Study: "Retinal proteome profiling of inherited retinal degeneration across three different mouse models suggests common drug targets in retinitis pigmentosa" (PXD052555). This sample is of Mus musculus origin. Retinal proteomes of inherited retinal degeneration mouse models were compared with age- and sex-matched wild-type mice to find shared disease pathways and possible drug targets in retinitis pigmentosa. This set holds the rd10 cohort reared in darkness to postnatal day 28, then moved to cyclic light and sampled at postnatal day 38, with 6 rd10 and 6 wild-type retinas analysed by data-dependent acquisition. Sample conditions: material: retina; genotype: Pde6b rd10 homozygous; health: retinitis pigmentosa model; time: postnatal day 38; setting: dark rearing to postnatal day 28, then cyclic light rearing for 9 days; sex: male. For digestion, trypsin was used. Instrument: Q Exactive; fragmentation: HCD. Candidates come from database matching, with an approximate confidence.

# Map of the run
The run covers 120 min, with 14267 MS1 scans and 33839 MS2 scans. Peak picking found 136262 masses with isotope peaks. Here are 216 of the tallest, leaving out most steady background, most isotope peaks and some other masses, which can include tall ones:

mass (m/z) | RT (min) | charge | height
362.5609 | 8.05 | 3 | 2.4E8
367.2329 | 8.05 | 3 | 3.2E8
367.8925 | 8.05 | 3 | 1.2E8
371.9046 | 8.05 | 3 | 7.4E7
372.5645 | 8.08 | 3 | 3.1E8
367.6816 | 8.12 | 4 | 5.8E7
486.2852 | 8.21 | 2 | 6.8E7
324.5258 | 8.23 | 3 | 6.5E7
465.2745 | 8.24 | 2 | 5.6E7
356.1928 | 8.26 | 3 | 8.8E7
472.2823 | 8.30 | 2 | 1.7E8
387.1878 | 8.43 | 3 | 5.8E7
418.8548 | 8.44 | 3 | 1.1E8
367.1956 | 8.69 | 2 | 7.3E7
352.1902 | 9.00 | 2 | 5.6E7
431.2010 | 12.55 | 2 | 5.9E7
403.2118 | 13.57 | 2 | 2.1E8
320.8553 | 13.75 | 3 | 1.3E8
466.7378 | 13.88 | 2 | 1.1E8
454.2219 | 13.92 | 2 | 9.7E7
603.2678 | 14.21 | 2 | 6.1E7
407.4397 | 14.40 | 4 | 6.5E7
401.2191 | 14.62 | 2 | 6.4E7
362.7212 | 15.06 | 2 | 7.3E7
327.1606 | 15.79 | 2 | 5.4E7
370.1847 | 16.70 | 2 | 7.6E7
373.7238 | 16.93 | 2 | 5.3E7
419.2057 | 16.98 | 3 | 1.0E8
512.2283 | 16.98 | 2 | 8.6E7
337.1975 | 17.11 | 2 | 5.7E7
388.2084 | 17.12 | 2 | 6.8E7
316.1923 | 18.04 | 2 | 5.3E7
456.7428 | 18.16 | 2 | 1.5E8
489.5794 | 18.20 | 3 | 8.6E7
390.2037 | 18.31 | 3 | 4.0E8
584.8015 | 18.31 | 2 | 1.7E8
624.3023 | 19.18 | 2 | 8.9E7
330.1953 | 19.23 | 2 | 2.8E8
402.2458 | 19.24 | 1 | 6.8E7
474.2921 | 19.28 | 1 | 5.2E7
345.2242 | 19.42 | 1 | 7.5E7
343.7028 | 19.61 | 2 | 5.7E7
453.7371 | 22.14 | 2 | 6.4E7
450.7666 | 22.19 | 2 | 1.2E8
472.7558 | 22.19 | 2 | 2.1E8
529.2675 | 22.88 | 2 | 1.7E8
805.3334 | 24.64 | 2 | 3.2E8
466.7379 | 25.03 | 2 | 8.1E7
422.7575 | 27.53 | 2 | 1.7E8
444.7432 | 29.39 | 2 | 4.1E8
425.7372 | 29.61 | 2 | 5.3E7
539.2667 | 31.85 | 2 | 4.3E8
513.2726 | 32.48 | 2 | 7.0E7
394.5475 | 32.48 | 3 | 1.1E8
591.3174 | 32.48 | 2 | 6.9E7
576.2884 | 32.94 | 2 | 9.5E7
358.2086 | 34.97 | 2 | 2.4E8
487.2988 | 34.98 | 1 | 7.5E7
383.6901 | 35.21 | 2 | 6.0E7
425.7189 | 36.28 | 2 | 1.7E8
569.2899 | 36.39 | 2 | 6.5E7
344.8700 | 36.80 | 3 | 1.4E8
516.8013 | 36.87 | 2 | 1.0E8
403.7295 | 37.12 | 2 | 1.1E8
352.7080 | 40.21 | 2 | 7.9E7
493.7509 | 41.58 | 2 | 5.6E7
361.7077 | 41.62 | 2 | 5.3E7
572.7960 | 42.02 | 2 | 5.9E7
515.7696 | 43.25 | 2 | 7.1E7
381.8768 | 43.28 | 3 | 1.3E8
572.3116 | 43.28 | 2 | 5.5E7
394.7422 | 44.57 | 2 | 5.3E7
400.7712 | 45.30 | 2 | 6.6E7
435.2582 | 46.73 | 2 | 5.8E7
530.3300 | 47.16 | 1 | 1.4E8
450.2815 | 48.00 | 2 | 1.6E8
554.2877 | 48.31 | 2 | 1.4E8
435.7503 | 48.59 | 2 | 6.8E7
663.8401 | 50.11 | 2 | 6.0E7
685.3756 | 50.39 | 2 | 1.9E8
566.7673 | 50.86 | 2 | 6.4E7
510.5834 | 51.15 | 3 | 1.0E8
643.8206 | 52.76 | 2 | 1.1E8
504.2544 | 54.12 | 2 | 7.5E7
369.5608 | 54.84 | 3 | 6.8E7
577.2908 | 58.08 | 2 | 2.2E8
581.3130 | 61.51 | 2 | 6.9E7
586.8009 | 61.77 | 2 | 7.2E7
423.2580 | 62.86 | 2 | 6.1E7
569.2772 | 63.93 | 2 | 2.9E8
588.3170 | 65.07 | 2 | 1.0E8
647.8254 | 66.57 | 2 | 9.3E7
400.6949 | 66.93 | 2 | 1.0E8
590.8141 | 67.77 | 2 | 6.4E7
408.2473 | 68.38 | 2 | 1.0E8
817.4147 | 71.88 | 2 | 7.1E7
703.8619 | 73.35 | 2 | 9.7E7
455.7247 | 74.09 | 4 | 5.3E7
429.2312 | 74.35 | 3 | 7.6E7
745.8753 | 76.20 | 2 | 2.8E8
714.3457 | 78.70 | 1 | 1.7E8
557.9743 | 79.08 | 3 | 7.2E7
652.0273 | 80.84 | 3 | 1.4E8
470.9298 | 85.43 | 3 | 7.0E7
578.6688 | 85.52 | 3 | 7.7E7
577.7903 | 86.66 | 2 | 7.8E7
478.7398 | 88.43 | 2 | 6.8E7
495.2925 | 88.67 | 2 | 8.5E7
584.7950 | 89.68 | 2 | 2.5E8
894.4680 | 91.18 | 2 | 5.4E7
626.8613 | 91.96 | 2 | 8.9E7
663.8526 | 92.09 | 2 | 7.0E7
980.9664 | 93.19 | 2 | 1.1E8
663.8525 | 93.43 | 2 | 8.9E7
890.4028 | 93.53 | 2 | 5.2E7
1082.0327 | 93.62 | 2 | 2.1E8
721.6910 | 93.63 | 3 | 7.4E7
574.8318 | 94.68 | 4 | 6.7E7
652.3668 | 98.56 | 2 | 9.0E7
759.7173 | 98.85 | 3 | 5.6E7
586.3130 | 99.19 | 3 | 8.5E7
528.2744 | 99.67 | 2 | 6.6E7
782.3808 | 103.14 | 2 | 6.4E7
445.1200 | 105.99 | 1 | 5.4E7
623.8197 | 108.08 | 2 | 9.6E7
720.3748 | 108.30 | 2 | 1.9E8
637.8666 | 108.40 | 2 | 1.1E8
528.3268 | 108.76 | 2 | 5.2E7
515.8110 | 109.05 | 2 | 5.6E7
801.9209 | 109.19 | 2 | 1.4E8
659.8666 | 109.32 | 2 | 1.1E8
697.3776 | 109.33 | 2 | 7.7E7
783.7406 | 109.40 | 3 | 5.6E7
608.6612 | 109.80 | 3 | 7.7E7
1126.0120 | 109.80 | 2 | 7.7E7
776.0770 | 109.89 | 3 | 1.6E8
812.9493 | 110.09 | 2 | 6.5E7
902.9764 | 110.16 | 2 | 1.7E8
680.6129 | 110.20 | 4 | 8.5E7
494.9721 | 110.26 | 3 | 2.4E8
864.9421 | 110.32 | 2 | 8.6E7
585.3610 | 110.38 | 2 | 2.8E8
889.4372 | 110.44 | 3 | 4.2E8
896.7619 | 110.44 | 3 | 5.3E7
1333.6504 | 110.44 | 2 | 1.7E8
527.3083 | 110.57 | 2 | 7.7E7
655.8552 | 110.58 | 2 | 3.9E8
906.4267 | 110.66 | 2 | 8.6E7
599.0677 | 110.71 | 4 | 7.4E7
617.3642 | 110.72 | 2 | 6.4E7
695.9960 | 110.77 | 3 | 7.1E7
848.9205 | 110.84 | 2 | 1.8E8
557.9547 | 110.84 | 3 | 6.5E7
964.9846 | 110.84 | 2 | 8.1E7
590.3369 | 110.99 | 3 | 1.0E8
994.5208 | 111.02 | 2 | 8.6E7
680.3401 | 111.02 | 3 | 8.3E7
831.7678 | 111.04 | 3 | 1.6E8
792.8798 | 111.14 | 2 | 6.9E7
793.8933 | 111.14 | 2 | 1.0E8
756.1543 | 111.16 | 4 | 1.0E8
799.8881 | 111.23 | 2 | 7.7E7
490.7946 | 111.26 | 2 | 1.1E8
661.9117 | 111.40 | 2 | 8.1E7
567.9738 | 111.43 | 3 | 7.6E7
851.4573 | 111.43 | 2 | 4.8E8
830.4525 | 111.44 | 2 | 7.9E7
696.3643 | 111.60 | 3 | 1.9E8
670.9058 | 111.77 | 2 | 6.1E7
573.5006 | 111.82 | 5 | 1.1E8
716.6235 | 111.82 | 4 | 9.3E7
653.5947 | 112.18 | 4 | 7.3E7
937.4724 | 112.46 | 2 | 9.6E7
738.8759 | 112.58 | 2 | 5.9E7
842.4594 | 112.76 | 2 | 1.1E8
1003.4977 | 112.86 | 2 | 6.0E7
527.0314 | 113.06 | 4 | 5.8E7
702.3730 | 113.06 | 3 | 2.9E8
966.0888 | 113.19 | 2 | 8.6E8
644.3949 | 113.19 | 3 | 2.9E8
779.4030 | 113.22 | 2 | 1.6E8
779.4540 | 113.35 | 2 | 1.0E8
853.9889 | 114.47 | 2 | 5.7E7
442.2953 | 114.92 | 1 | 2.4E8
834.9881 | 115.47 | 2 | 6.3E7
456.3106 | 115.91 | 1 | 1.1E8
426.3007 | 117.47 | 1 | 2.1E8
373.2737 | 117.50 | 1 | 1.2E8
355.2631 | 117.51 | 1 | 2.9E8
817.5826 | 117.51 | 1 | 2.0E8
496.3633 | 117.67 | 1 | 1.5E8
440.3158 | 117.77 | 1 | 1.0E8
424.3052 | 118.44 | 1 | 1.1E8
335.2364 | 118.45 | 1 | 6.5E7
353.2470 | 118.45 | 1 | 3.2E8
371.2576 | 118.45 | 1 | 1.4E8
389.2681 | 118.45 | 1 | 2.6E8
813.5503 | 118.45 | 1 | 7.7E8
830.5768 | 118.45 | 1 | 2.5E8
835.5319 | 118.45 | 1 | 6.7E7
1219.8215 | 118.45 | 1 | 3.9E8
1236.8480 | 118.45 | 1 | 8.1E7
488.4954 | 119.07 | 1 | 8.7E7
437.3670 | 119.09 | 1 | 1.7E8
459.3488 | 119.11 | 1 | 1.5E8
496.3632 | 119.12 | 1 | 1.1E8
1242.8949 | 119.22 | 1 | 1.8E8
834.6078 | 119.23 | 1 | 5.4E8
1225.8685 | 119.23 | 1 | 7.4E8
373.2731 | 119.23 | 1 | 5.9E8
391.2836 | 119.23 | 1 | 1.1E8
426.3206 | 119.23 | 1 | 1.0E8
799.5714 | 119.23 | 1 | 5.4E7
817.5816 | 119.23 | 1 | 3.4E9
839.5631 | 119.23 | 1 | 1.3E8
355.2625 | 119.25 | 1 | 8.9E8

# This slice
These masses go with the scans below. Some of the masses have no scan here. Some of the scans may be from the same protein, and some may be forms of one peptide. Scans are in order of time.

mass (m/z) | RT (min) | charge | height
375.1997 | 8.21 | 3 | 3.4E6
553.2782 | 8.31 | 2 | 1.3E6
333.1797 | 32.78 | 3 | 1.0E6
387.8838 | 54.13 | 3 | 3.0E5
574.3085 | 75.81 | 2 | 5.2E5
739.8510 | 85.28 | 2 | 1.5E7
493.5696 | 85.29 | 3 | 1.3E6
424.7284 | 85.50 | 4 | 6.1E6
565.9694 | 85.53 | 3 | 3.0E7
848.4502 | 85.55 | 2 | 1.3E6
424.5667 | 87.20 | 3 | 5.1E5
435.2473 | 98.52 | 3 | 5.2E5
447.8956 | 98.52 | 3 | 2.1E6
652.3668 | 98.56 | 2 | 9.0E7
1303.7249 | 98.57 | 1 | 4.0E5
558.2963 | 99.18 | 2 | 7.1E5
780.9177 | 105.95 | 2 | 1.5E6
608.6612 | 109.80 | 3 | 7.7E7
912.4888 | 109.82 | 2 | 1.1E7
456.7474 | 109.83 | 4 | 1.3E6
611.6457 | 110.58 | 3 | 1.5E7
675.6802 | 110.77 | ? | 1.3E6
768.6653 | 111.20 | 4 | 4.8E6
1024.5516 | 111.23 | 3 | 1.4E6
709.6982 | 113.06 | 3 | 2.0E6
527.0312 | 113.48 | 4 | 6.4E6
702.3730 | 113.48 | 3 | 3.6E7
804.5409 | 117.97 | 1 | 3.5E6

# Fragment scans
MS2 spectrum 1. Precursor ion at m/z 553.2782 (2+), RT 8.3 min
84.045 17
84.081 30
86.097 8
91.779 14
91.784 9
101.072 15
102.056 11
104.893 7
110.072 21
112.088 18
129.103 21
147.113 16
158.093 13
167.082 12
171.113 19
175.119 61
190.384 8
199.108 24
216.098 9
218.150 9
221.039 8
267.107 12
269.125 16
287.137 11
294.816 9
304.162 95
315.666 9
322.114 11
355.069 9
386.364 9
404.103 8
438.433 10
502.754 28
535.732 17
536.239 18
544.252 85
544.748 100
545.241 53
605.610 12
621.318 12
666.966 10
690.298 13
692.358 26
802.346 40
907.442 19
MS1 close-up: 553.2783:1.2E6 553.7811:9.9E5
Peak identities:
147.113 y1 +K
218.150 y2 +A
621.318 y6
692.358 y7 +A
907.442 y9 +SQ
502.754 y10 2+ +P
199.108 b2 +TP
129.103 y1-H2O
171.113 a2
84.045 Imm-Q-NH3
84.081 Imm-K-NH3
101.072 Imm-Q
Best match: TPSQATSSQAK (firm)

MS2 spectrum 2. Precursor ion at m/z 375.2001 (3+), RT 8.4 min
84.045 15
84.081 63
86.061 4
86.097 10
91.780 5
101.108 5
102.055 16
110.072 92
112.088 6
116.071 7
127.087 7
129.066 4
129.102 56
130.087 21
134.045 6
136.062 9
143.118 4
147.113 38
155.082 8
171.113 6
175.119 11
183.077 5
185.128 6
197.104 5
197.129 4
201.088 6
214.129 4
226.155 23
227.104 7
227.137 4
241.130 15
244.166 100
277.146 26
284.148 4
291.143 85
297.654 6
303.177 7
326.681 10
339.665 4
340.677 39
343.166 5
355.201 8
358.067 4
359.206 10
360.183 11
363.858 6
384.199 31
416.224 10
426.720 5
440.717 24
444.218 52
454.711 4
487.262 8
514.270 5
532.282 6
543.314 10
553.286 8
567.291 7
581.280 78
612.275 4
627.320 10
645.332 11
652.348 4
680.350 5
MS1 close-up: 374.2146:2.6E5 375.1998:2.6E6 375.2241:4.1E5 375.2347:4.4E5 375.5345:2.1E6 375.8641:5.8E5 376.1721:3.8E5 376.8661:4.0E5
Peak identities:
147.113 y1 +K
244.166 y2 +P
543.314 y5 +VAE
214.129 b1 +(cam)-R
444.218 b3 +TE
581.280 b4 +H
291.143 b4 2+
680.350 b5 +V
340.677 b5 2+
440.717 b7 2+ +AE
129.102 y1-H2O
130.087 y1-NH3
226.155 y2-H2O
227.137 y2-NH3
355.201 y3-H2O
416.224 a3
553.286 a4
143.118 int VA-CO
171.113 int VA
183.077 int AE-H2O
201.088 int AE
227.104 int EP
84.045 Imm-E-H2O
84.081 Imm-K-NH3
101.108 Imm-K
102.055 Imm-E
110.072 Imm-H
112.088 Imm-R-NH3
Best match: (cam)-RTEHVAEPK (good)

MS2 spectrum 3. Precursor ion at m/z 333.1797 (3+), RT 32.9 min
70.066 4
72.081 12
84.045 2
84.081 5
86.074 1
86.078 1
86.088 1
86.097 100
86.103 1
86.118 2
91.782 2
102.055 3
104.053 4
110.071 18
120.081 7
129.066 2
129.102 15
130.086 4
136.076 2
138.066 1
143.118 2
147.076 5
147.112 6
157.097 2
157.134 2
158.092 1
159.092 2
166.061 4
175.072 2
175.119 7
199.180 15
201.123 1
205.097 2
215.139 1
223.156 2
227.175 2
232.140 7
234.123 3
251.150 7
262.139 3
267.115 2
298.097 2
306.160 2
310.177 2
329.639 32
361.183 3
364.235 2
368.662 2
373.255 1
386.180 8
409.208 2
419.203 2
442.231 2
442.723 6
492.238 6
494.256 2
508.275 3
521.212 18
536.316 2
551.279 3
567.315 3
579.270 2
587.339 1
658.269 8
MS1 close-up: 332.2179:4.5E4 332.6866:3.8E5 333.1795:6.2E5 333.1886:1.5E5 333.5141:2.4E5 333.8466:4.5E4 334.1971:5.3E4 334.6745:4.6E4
Peak identities:
175.119 y1 +R
232.140 y2 +G
361.183 y3 +E
521.212 y4 +C(cam)
658.269 y5 +H
329.639 y5 2+
386.180 y6 2+ +L
442.723 y7 2+ +L
227.175 b2 +LL
158.092 y1-NH3
199.180 a2
223.156 int LH-CO
251.150 int LH
298.097 int HC(cam)
364.235 int LLH
84.045 Imm-E-H2O
86.097 Imm-L/I
102.055 Imm-E
110.071 Imm-H
Best match: LLLHC(cam)EGR (firm)

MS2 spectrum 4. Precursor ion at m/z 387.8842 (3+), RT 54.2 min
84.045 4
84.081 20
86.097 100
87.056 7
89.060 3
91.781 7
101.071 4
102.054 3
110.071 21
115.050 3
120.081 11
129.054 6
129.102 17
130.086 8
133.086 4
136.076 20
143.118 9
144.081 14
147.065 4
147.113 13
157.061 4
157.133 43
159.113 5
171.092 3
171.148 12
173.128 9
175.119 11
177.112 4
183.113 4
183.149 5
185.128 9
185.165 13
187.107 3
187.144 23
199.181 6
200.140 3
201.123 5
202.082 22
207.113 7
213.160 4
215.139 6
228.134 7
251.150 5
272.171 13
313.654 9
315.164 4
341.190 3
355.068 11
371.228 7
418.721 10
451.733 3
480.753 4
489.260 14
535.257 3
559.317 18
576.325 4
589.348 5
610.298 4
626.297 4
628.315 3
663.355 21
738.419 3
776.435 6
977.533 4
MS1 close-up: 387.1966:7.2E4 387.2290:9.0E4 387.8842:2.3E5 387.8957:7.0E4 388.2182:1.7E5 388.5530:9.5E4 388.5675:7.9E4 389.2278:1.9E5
Peak identities:
147.113 y1 +K
576.325 y4 +SRW
663.355 y5 +S
776.435 y6 +L
489.260 y8 2+ +SN
185.128 b2 +AL
129.102 y1-H2O
130.086 y1-NH3
480.753 y8-NH3 2+
157.133 a2
315.164 int LSN
84.081 Imm-K-NH3
86.097 Imm-L/I
87.056 Imm-N
Best match: ALSNLSSRWK (firm)

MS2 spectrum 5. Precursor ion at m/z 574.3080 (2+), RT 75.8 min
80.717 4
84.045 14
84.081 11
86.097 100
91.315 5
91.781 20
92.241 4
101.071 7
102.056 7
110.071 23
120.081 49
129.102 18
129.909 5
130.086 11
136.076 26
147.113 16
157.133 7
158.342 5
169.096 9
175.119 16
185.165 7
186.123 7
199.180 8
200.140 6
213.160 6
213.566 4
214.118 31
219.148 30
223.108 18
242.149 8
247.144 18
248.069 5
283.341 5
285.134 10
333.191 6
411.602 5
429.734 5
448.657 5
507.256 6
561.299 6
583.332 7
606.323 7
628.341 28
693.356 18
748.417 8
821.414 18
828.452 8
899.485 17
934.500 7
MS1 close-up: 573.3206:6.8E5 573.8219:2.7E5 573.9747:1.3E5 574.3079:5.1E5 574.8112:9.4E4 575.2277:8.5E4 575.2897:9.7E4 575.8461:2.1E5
Peak identities:
147.113 y1 +K
333.191 y2 +W
507.256 y4 +SS
606.323 y5 +V
693.356 y6 +S
821.414 y7 +Q
934.500 y8 +I
214.118 b3 +GGV
129.102 y1-H2O
130.086 y1-NH3
186.123 a3
84.045 Imm-Q-NH3
84.081 Imm-K-NH3
86.097 Imm-L/I
101.071 Imm-Q
Best match: GGVIQSVSSWK (firm)

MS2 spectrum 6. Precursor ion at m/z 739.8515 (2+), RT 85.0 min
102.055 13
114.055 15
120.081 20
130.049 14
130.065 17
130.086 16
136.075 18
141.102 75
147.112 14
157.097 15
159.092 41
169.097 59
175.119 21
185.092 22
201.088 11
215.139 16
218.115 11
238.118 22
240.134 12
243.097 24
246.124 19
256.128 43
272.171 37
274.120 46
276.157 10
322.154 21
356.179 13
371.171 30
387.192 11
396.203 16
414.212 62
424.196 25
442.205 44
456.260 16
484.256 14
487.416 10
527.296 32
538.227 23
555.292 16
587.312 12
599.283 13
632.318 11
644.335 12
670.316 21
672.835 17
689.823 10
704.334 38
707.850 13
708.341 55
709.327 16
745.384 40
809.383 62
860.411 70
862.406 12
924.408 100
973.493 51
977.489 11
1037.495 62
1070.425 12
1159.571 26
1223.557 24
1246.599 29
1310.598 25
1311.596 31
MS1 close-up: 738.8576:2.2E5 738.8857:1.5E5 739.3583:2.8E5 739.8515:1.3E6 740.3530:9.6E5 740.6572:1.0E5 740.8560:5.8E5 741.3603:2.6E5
Peak identities:
175.119 y1 +R
322.154 y2 +M(ox)
538.227 y4 +SE
708.341 y6 +GL
809.383 y7 +T
924.408 y8 +D
1037.495 y9 +I
1223.557 y10 +W
1310.598 y11 +S
704.334 y12 2+ +P
169.097 b2 +AP
256.128 b3 +S
442.205 b4 +W
555.292 b5 +I
670.316 b6 +D
587.312 y5-CH4SO
644.335 y6-CH4SO
745.384 y7-CH4SO
860.411 y8-CH4SO
973.493 y9-CH4SO
1159.571 y10-CH4SO
1246.599 y11-CH4SO
238.118 b3-H2O
424.196 b4-H2O
141.102 a2
414.212 a4
527.296 a5
707.850 prec-CH4SO 2+
157.097 int PS-CO
185.092 int PS
246.124 int SW-CO
274.120 int SW
371.171 int PSW
484.256 int PSWI
599.283 int PSWID
102.055 Imm-E
159.092 Imm-W
1311.596 y11 M+1
Best match: APSWIDTGLSEM(ox)R (firm)

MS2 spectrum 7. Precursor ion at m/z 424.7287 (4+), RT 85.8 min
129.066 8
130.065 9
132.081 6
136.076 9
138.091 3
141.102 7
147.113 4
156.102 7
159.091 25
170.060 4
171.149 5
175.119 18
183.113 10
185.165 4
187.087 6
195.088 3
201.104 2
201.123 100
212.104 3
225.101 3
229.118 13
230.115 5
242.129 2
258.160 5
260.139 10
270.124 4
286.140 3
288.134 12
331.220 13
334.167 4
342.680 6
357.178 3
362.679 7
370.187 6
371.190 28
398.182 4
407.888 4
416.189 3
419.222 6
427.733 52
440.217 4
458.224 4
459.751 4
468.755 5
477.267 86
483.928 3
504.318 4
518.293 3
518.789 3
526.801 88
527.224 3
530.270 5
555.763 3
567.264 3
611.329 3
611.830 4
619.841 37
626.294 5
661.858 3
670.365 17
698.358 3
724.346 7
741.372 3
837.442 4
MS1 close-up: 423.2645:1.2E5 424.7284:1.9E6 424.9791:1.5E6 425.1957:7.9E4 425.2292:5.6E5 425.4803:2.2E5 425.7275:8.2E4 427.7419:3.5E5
Peak identities:
175.119 y1 +R
331.220 y2 +R
342.680 y5 2+ +HSE
741.372 y6 +G
371.190 y6 2+
427.733 y7 2+ +L
477.267 y8 2+ +V
526.801 y9 2+ +V
619.841 y10 2+ +W
670.365 y11 2+ +T
229.118 b2 +DL
286.140 b3 +G
357.178 b4 +A
458.224 b5 +T
530.270 y4-NH3
334.167 y5-NH3 2+
724.346 y6-NH3
362.679 y6-NH3 2+
419.222 y7-NH3 2+
468.755 y8-NH3 2+
518.293 y9-NH3 2+
611.329 y10-NH3 2+
440.217 b5-H2O
626.294 b6-H2O
201.123 a2
129.066 int GA
195.088 int GH
212.104 int GAT-H2O
230.115 int GAT
260.139 int TW-CO
270.124 int TW-H2O
288.134 int TW
159.091 Imm-W
611.830 y10-NH3 2+ M+1
Best match: DLGATWVVLGHSERR (firm)

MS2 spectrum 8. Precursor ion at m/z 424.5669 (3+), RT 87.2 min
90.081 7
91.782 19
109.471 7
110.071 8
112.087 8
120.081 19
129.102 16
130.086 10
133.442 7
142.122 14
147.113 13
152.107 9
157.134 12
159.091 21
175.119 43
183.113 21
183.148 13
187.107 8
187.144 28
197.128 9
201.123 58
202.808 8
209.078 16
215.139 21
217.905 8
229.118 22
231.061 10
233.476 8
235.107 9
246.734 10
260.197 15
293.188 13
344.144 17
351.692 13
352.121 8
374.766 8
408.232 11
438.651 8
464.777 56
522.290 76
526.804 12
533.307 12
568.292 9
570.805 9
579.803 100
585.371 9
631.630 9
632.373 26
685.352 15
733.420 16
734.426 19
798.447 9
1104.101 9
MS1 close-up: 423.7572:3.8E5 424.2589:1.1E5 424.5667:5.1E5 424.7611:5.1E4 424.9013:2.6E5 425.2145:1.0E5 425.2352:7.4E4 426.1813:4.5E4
Peak identities:
175.119 y1 +R
351.692 y5 2+
408.232 y6 2+ +I
464.777 y7 2+ +L
522.290 y8 2+ +D
579.803 y9 2+ +D
229.118 b2 +LD
344.144 b3 +D
685.352 y5-NH3
201.123 a2
231.061 int DD
112.087 Imm-R-NH3
159.091 Imm-W
Best match: LDDLINWARR (firm)

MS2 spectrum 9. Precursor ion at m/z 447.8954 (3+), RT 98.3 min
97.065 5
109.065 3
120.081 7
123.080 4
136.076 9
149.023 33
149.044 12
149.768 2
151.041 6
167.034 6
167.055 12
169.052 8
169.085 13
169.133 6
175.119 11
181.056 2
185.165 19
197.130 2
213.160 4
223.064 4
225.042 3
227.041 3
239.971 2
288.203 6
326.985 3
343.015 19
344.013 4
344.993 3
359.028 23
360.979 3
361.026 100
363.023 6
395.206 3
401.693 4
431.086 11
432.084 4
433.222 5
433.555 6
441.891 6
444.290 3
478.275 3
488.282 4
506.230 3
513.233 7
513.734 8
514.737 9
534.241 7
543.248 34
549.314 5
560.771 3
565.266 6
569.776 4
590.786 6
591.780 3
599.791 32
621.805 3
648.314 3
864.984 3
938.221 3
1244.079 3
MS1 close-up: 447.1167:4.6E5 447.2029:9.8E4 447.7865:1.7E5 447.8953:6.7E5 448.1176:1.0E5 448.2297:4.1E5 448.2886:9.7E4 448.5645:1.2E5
Peak identities:
175.119 y1 +R
288.203 y2 +L
401.693 y6 2+
514.737 y8 2+ +PE
565.266 y9 2+ +T
621.805 y10 2+ +L
213.160 b2 +VL
506.230 y8-NH3 2+
185.165 a2
441.891 prec-H2O 3+
136.076 Imm-Y
Best match: VLTPELYAELR with a calcium ion in place of two protons (+37.947 Da); the site is not settled (fair)

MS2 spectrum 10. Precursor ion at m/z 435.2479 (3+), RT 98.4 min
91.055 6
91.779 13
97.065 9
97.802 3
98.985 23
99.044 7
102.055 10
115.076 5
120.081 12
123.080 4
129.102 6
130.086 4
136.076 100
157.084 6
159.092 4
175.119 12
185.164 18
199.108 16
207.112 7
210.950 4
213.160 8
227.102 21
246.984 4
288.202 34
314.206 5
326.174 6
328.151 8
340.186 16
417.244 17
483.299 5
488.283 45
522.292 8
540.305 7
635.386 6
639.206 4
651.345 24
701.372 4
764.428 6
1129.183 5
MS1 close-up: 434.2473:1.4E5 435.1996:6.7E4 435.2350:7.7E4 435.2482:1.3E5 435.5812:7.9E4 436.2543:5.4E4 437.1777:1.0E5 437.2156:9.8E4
Peak identities:
175.119 y1 +R
288.202 y2 +L
417.244 y3 +E
488.283 y4 +A
651.345 y5 +Y
326.174 y5 2+
764.428 y6 +L
213.160 b2 +VL
314.206 b3 +T
540.305 b5 +PE
522.292 b5-H2O
185.164 a2
199.108 int TP
227.102 int PE
328.151 int TPE
340.186 int PEL
102.055 Imm-E
136.076 Imm-Y
Best match: VLTPELYAELR (firm)

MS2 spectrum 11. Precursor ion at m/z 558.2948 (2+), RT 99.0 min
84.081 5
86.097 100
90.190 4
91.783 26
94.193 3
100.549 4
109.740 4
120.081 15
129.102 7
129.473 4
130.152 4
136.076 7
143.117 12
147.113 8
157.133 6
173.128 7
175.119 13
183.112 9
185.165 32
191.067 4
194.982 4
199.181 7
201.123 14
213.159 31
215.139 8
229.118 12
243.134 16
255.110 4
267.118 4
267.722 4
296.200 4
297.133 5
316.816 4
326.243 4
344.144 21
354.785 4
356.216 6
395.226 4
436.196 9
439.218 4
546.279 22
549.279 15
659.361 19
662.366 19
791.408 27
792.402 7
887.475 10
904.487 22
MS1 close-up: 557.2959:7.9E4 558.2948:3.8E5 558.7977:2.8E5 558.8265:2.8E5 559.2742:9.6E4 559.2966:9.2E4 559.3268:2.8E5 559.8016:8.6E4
Relative to scan 8, the neutral mass is about 156.10 Da lighter. The peaks in common include that scan's b2, b3 and y1.
Peak identities:
175.119 y1 +R
546.279 y4 +NWA
659.361 y5 +I
887.475 y7 +DL
229.118 b2 +LD
344.144 b3 +D
439.218 b4-H2O
201.123 a2
86.097 Imm-L/I
Best match: LDDLINWAR (firm)
Probable second peptide in the scan: VLIEILC(cam)TR (2+), giving b2 213.159, b3 326.243, y3 436.196, y4 549.279, y5 662.366, y6 791.408, y7 904.487

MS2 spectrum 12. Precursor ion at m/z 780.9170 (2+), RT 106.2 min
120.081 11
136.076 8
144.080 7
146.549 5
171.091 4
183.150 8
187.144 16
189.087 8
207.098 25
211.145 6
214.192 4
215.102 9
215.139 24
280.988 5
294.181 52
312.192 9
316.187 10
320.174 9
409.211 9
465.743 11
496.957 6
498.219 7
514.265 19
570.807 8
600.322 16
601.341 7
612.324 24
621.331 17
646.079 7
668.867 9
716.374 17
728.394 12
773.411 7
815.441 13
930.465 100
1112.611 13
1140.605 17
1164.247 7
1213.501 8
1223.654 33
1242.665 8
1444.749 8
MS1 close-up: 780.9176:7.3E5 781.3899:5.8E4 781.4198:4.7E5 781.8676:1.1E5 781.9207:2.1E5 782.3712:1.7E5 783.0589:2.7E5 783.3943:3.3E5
Peak identities:
207.098 y2 +TS
320.174 b2 +YR
601.341 b5 +IPA
716.374 b6 +D
815.441 b7 +V
930.465 b8 +D
465.743 b8 2+
514.265 b9 2+ +P
1140.605 b10 +L
570.807 b10 2+
621.331 b11 2+ +T
728.394 b13 2+ +IT
189.087 y2-H2O
1223.654 b11-H2O
612.324 b11-H2O 2+
668.867 b12-H2O 2+
1112.611 a10
183.150 int IP-CO
187.144 int LT-CO
211.145 int IP
215.102 int DV
215.139 int LT
294.181 int PLT-H2O
312.192 int PLT
316.187 int TIT
498.219 int PADVD
136.076 Imm-Y
Best match: YRIPADVDPLTITS (firm)

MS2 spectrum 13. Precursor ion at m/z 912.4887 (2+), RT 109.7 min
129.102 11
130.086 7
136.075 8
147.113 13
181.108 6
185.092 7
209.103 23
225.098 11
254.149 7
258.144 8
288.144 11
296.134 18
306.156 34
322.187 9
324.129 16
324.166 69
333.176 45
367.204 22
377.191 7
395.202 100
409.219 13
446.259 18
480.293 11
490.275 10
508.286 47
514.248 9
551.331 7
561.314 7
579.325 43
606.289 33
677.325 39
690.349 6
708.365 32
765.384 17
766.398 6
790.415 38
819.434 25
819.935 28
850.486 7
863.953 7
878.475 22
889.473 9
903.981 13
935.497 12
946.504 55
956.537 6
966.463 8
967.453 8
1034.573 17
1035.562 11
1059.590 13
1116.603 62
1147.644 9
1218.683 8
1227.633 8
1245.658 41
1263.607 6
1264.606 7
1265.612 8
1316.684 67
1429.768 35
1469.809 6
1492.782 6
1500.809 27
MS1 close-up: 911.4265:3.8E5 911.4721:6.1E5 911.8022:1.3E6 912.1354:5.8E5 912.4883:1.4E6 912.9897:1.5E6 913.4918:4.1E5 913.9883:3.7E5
Peak identities:
147.113 y1 +K
333.176 y3 +GE
446.259 y4 +I
606.289 y5 +C(cam)
677.325 y6 +A
790.415 y7 +I
889.473 y8 +V
946.504 y9 +G
1059.590 y10 +L
1116.603 y11 +G
1245.658 y12 +E
1316.684 y13 +A
1429.768 y14 +L
1500.809 y15 +A
819.434 y16 2+ +H
324.166 b3 +VSH
395.202 b4 +A
508.286 b5 +L
579.325 b6 +A
708.365 b7 +E
765.384 b8 +G
878.475 b9 +L
935.497 b10 +G
1147.644 b12 +VI
1218.683 b13 +A
129.102 y1-H2O
130.086 y1-NH3
258.144 y2-H2O
1227.633 y12-H2O
306.156 b3-H2O
377.191 b4-H2O
490.275 b5-H2O
561.314 b6-H2O
690.349 b7-H2O
480.293 a5
551.331 a6
903.981 prec-NH3 2+
181.108 int HA-CO
209.103 int HA
225.098 int SH
296.134 int SHA
322.187 int HAL
409.219 int SHAL
819.935 y16 2+ M+1
Best match: VSHALAEGLGVIAC(cam)IGEK (firm)

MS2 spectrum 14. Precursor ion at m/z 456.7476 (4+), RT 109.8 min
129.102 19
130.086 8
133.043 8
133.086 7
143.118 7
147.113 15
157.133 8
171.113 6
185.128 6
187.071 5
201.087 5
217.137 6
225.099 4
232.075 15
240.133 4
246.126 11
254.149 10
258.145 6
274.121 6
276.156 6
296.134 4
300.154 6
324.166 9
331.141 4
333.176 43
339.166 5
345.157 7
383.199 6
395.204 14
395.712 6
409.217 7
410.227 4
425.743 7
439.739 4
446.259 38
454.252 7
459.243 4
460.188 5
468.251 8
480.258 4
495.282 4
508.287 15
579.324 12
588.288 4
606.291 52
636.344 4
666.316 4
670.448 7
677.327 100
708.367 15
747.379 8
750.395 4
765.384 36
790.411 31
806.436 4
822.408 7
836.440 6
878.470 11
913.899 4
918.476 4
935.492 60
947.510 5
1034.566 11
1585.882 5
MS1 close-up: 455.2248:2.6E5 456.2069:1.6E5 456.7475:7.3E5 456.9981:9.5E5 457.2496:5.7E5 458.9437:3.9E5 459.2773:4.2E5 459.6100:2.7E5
Same neutral mass as scan 13, in a different charge state and at about the same time. Shared peaks include scan 13's b9, b10, y1, y3, y4, y5, y6 and y7.
Peak identities:
147.113 y1 +K
276.156 y2 +E
333.176 y3 +G
446.259 y4 +I
606.291 y5 +C(cam)
677.327 y6 +A
339.166 y6 2+
790.411 y7 +I
395.712 y7 2+
324.166 b3 +VSH
395.204 b4 +A
508.287 b5 +L
579.324 b6 +A
708.367 b7 +E
765.384 b8 +G
383.199 b8 2+
878.470 b9 +L
439.739 b9 2+
935.492 b10 +G
468.251 b10 2+
1034.566 b11 +V
129.102 y1-H2O
130.086 y1-NH3
258.145 y2-H2O
747.379 b8-H2O
459.243 b10-H2O 2+
143.118 int GL-CO
157.133 int AL-CO
171.113 int GL
185.128 int AL
187.071 int EG
201.087 int AE
225.099 int SH
232.075 int AC(cam)
246.126 int C(cam)I-CO
274.121 int C(cam)I
296.134 int SHA
300.154 int EGL
331.141 int C(cam)IG
345.157 int IAC(cam)
409.217 int SHAL
460.188 int C(cam)IGE
133.043 Imm-C(cam)
Best match: VSHALAEGLGVIAC(cam)IGEK (firm)

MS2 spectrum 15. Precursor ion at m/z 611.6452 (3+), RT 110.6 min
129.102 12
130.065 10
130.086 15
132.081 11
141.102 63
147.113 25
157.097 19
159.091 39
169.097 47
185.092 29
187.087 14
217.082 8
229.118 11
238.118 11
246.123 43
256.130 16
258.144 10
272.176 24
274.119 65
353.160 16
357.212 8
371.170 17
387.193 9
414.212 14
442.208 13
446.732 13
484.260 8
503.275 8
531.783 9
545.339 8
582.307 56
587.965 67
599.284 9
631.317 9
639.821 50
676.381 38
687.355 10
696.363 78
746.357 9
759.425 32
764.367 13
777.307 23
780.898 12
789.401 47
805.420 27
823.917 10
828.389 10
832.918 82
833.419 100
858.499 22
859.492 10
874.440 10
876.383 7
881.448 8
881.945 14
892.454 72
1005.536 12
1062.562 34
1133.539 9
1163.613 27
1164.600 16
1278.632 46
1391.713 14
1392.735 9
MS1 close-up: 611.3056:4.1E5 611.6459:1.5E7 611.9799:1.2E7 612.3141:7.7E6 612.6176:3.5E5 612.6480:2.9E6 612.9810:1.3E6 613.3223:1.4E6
Relative to scan 6, the neutral mass is about 354.23 Da heavier. Shared peaks include that scan's b2, b3 and b4. Moved by the same mass: that scan's y2 to 676.381 (y5 here), y4 to 892.454 (y7 here), y6 to 1062.562 (y9 here), y7 to 1163.613 (y10 here), y8 to 1278.632 (y11 here).
Peak identities:
147.113 y1 +K
545.339 y4 +RLE
676.381 y5 +M
805.420 y6 +E
892.454 y7 +S
446.732 y7 2+
1005.536 y8 +L
503.275 y8 2+
1062.562 y9 +G
531.783 y9 2+
1163.613 y10 +T
582.307 y10 2+
1278.632 y11 +D
639.821 y11 2+
1391.713 y12 +I
696.363 y12 2+
789.401 y13 2+ +W
832.918 y14 2+ +S
881.448 y15 2+ +P
587.965 y15 3+
169.097 b2 +AP
256.130 b3 +S
442.208 b4 +W
828.389 b8
129.102 y1-H2O
130.086 y1-NH3
258.144 y2-H2O
874.440 y7-H2O
687.355 y12-H2O 2+
823.917 y14-H2O 2+
238.118 b3-H2O
141.102 a2
414.212 a4
157.097 int PS-CO
185.092 int PS
217.082 int DT
229.118 int ID
246.123 int SW-CO
274.119 int SW
353.160 int PSW-H2O
371.170 int PSW
599.284 int PSWID
159.091 Imm-W
833.419 y14 2+ M+1
881.945 y15 2+ M+1
Best match: APSWIDTGLSEMRLEK (firm)

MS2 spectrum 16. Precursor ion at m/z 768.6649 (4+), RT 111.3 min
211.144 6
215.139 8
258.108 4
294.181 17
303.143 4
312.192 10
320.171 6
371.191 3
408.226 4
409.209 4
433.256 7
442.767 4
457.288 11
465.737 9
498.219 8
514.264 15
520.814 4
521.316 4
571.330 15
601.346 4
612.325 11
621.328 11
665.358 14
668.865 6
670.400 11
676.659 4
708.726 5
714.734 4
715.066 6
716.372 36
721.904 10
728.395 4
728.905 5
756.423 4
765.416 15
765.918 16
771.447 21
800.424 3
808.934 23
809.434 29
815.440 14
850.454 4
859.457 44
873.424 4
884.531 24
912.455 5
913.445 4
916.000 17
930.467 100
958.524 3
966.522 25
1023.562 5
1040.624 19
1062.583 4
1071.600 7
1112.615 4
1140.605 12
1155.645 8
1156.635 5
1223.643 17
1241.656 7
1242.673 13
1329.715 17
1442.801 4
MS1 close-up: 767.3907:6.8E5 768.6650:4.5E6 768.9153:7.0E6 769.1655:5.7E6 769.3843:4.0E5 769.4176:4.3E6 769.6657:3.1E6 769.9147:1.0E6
Relative to scan 12, this peptide measures about 1510.81 Da heavier. Shared peaks include that scan's b6, b7, b8, b8 2+, b9 2+, b10, b11 2+ and b13 2+.
Peak identities:
457.288 y4
571.330 y5 +N
670.400 y6 +V
771.447 y7 +T
884.531 y8 +L
442.767 y8 2+
1040.624 y10 +GV
520.814 y10 2+
1155.645 y11 +D
1242.673 y12 +S
1329.715 y13 +S
665.358 y13 2+
1442.801 y14 +L
721.904 y14 2+
765.416 y15 2+ +S
808.934 y16 2+ +S
859.457 y17 2+ +T
916.000 y18 2+ +I
966.522 y19 2+ +T
1071.600 y21 2+ +PL
714.734 y21 3+
320.171 b2 +YR
433.256 b3 +I
601.346 b5 +PA
716.372 b6 +D
815.440 b7 +V
408.226 b7 2+
930.467 b8 +D
465.737 b8 2+
514.264 b9 2+ +P
1140.605 b10 +L
1241.656 b11 +T
621.328 b11 2+
728.395 b13 2+ +IT
800.424 y16-NH3 2+
850.454 y17-H2O 2+
1062.583 y21-H2O 2+
303.143 b2-NH3
912.455 b8-H2O
913.445 b8-NH3
1223.643 b11-H2O
612.325 b11-H2O 2+
668.865 b12-H2O 2+
1112.615 a10
211.144 int IP
215.139 int LT
294.181 int PLT-H2O
312.192 int PLT
498.219 int PADVD
521.316 y10 2+ M+1
715.066 y21 3+ M+1
765.918 y15 2+ M+1
809.434 y16 2+ M+1
Best match: YRIPADVDPLTITSSLSSDGVLTVNGPRK (firm)

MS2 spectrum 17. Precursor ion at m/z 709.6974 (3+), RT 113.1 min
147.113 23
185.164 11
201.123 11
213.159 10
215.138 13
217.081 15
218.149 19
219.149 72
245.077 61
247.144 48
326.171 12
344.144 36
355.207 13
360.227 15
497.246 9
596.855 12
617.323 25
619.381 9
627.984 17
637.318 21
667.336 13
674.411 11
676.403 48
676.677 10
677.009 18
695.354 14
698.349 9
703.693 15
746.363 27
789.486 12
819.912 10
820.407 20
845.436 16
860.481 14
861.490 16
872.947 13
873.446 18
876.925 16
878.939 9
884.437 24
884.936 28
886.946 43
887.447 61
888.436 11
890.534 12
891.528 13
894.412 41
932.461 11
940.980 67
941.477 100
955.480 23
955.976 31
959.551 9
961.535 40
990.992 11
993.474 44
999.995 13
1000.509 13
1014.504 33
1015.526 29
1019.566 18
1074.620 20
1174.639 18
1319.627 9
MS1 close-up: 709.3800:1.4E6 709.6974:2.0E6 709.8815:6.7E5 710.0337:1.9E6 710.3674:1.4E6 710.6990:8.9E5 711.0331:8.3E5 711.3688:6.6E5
Peak identities:
147.113 y1 +K
218.149 y2 +A
355.207 y3 +H
819.912 y14 2+
884.437 y15 2+ +E
940.980 y16 2+ +L
1014.504 y17 2+ +F
676.677 y17 3+
247.144 b2 +VF
360.227 b3 +L
886.946 b15 2+
955.480 b16 2+ +H
990.992 b17 2+ +A
201.123 y2-NH3
932.461 y16-NH3 2+
219.149 a2
703.693 prec-H2O 3+
677.009 y17 3+ M+1
884.936 y15 2+ M+1
887.447 b15 2+ M+1
941.477 y16 2+ M+1
955.976 b16 2+ M+1
Best match: VFLENVIRDAVTYTEHAK + a sodium ion in place of a proton (+21.982 Da) (site open) (tentative)

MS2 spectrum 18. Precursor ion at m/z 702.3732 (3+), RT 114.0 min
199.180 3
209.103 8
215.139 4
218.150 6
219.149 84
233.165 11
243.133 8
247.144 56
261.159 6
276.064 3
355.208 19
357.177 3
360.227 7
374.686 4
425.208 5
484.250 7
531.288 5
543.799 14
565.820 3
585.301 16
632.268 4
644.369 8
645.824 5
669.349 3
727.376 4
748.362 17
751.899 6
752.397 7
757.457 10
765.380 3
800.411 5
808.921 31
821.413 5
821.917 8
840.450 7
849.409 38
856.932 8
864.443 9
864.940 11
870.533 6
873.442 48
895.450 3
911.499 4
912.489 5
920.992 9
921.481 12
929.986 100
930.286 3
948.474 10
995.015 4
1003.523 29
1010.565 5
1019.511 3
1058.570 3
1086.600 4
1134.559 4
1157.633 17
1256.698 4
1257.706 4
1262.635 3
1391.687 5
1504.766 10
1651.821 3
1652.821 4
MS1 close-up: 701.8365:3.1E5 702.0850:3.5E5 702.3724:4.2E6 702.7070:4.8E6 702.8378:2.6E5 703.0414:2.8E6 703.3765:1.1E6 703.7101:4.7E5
Peak identities:
218.150 y2 +AK
355.208 y3 +H
484.250 y4 +E
585.301 y5 +T
748.362 y6 +Y
374.686 y6 2+
849.409 y7 +T
425.208 y7 2+
948.474 y8 +V
1019.511 y9 +A
645.824 y11 2+ +RD
751.899 y13 2+ +VI
808.921 y14 2+ +N
873.442 y15 2+ +E
929.986 y16 2+ +L
1003.523 y17 2+ +F
669.349 y17 3+
247.144 b2 +VF
360.227 b3 +L
1086.600 b9
543.799 b9 2+
1157.633 b10 +A
1256.698 b11 +V
800.411 y14-NH3 2+
864.443 y15-H2O 2+
921.481 y16-NH3 2+
995.015 y17-NH3 2+
752.397 b13-NH3 2+
219.149 a2
209.103 int HA
215.139 int LE-CO
233.165 int FL-CO
243.133 int LE
261.159 int FL
357.177 int LEN
864.940 y15-H2O 2+ M+1
1257.706 b11 M+1
Best match: VFLENVIRDAVTYTEHAK (firm)

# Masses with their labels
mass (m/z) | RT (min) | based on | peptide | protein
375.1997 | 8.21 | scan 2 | (cam)-RTEHVAEPK | Mgarp
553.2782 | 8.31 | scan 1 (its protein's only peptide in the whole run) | TPSQATSSQAK | Mboat7 (rests on one peptide)
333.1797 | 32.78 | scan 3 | LLLHC(cam)EGR | Cadm3
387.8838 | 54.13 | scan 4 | ALSNLSSRWK | Cds2
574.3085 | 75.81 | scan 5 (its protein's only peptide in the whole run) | GGVIQSVSSWK | Ark2n (rests on one peptide)
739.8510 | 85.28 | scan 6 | APSWIDTGLSEM(ox)R | Cryab
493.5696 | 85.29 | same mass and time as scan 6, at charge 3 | APSWIDTGLSEM(ox)R | Cryab
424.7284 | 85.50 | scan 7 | DLGATWVVLGHSERR | Tpi1
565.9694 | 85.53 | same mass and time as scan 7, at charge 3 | DLGATWVVLGHSERR | Tpi1
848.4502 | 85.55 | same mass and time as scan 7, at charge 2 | DLGATWVVLGHSERR | Tpi1
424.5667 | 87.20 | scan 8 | LDDLINWARR | Ndufs7
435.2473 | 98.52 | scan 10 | VLTPELYAELR | Ckb
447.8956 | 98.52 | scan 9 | VLTPELYAELR with a calcium ion in place of two protons (+37.947 Da) (unlocalised) (uncertain) | Ckb, if the peptide is right
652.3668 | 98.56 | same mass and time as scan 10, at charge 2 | VLTPELYAELR | Ckb
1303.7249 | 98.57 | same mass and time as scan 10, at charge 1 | VLTPELYAELR | Ckb
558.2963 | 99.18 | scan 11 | LDDLINWAR | Ndufs7
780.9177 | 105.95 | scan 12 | YRIPADVDPLTITS | Cryab
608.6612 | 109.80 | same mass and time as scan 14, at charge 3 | VSHALAEGLGVIAC(cam)IGEK | Tpi1
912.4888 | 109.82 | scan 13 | VSHALAEGLGVIAC(cam)IGEK | Tpi1
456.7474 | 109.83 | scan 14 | VSHALAEGLGVIAC(cam)IGEK | Tpi1
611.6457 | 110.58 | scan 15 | APSWIDTGLSEMRLEK | Cryab
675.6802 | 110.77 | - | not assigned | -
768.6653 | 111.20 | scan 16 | YRIPADVDPLTITSSLSSDGVLTVNGPRK | Cryab
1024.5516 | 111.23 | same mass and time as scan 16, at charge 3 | YRIPADVDPLTITSSLSSDGVLTVNGPRK | Cryab
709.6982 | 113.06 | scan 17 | VFLENVIRDAVTYTEHAK plus a sodium ion in place of a proton (+21.982 Da), site not determined (only a guess) | H4c1, if the peptide is right
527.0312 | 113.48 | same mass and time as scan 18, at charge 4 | VFLENVIRDAVTYTEHAK | H4c1
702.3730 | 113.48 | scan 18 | VFLENVIRDAVTYTEHAK | H4c1
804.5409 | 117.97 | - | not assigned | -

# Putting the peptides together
- Scans 6, 12, 15 and 16: 4 peptides of Alpha-crystallin B chain (Cryab, P23927). These scans cover residues 57-72 and 122-150 of its 175 residues.
- Scans 7, 13 and 14: 2 peptides of Triosephosphate isomerase (Tpi1, P17751). These scans cover residues 86-100 and 114-131 of its 249 residues.
- Scans 8 and 11: 2 peptides of NADH dehydrogenase [ubiquinone] iron-sulfur protein 7, mitochondrial (Ndufs7, Q9DC70). These scans cover residues 78-87 of its 224 residues.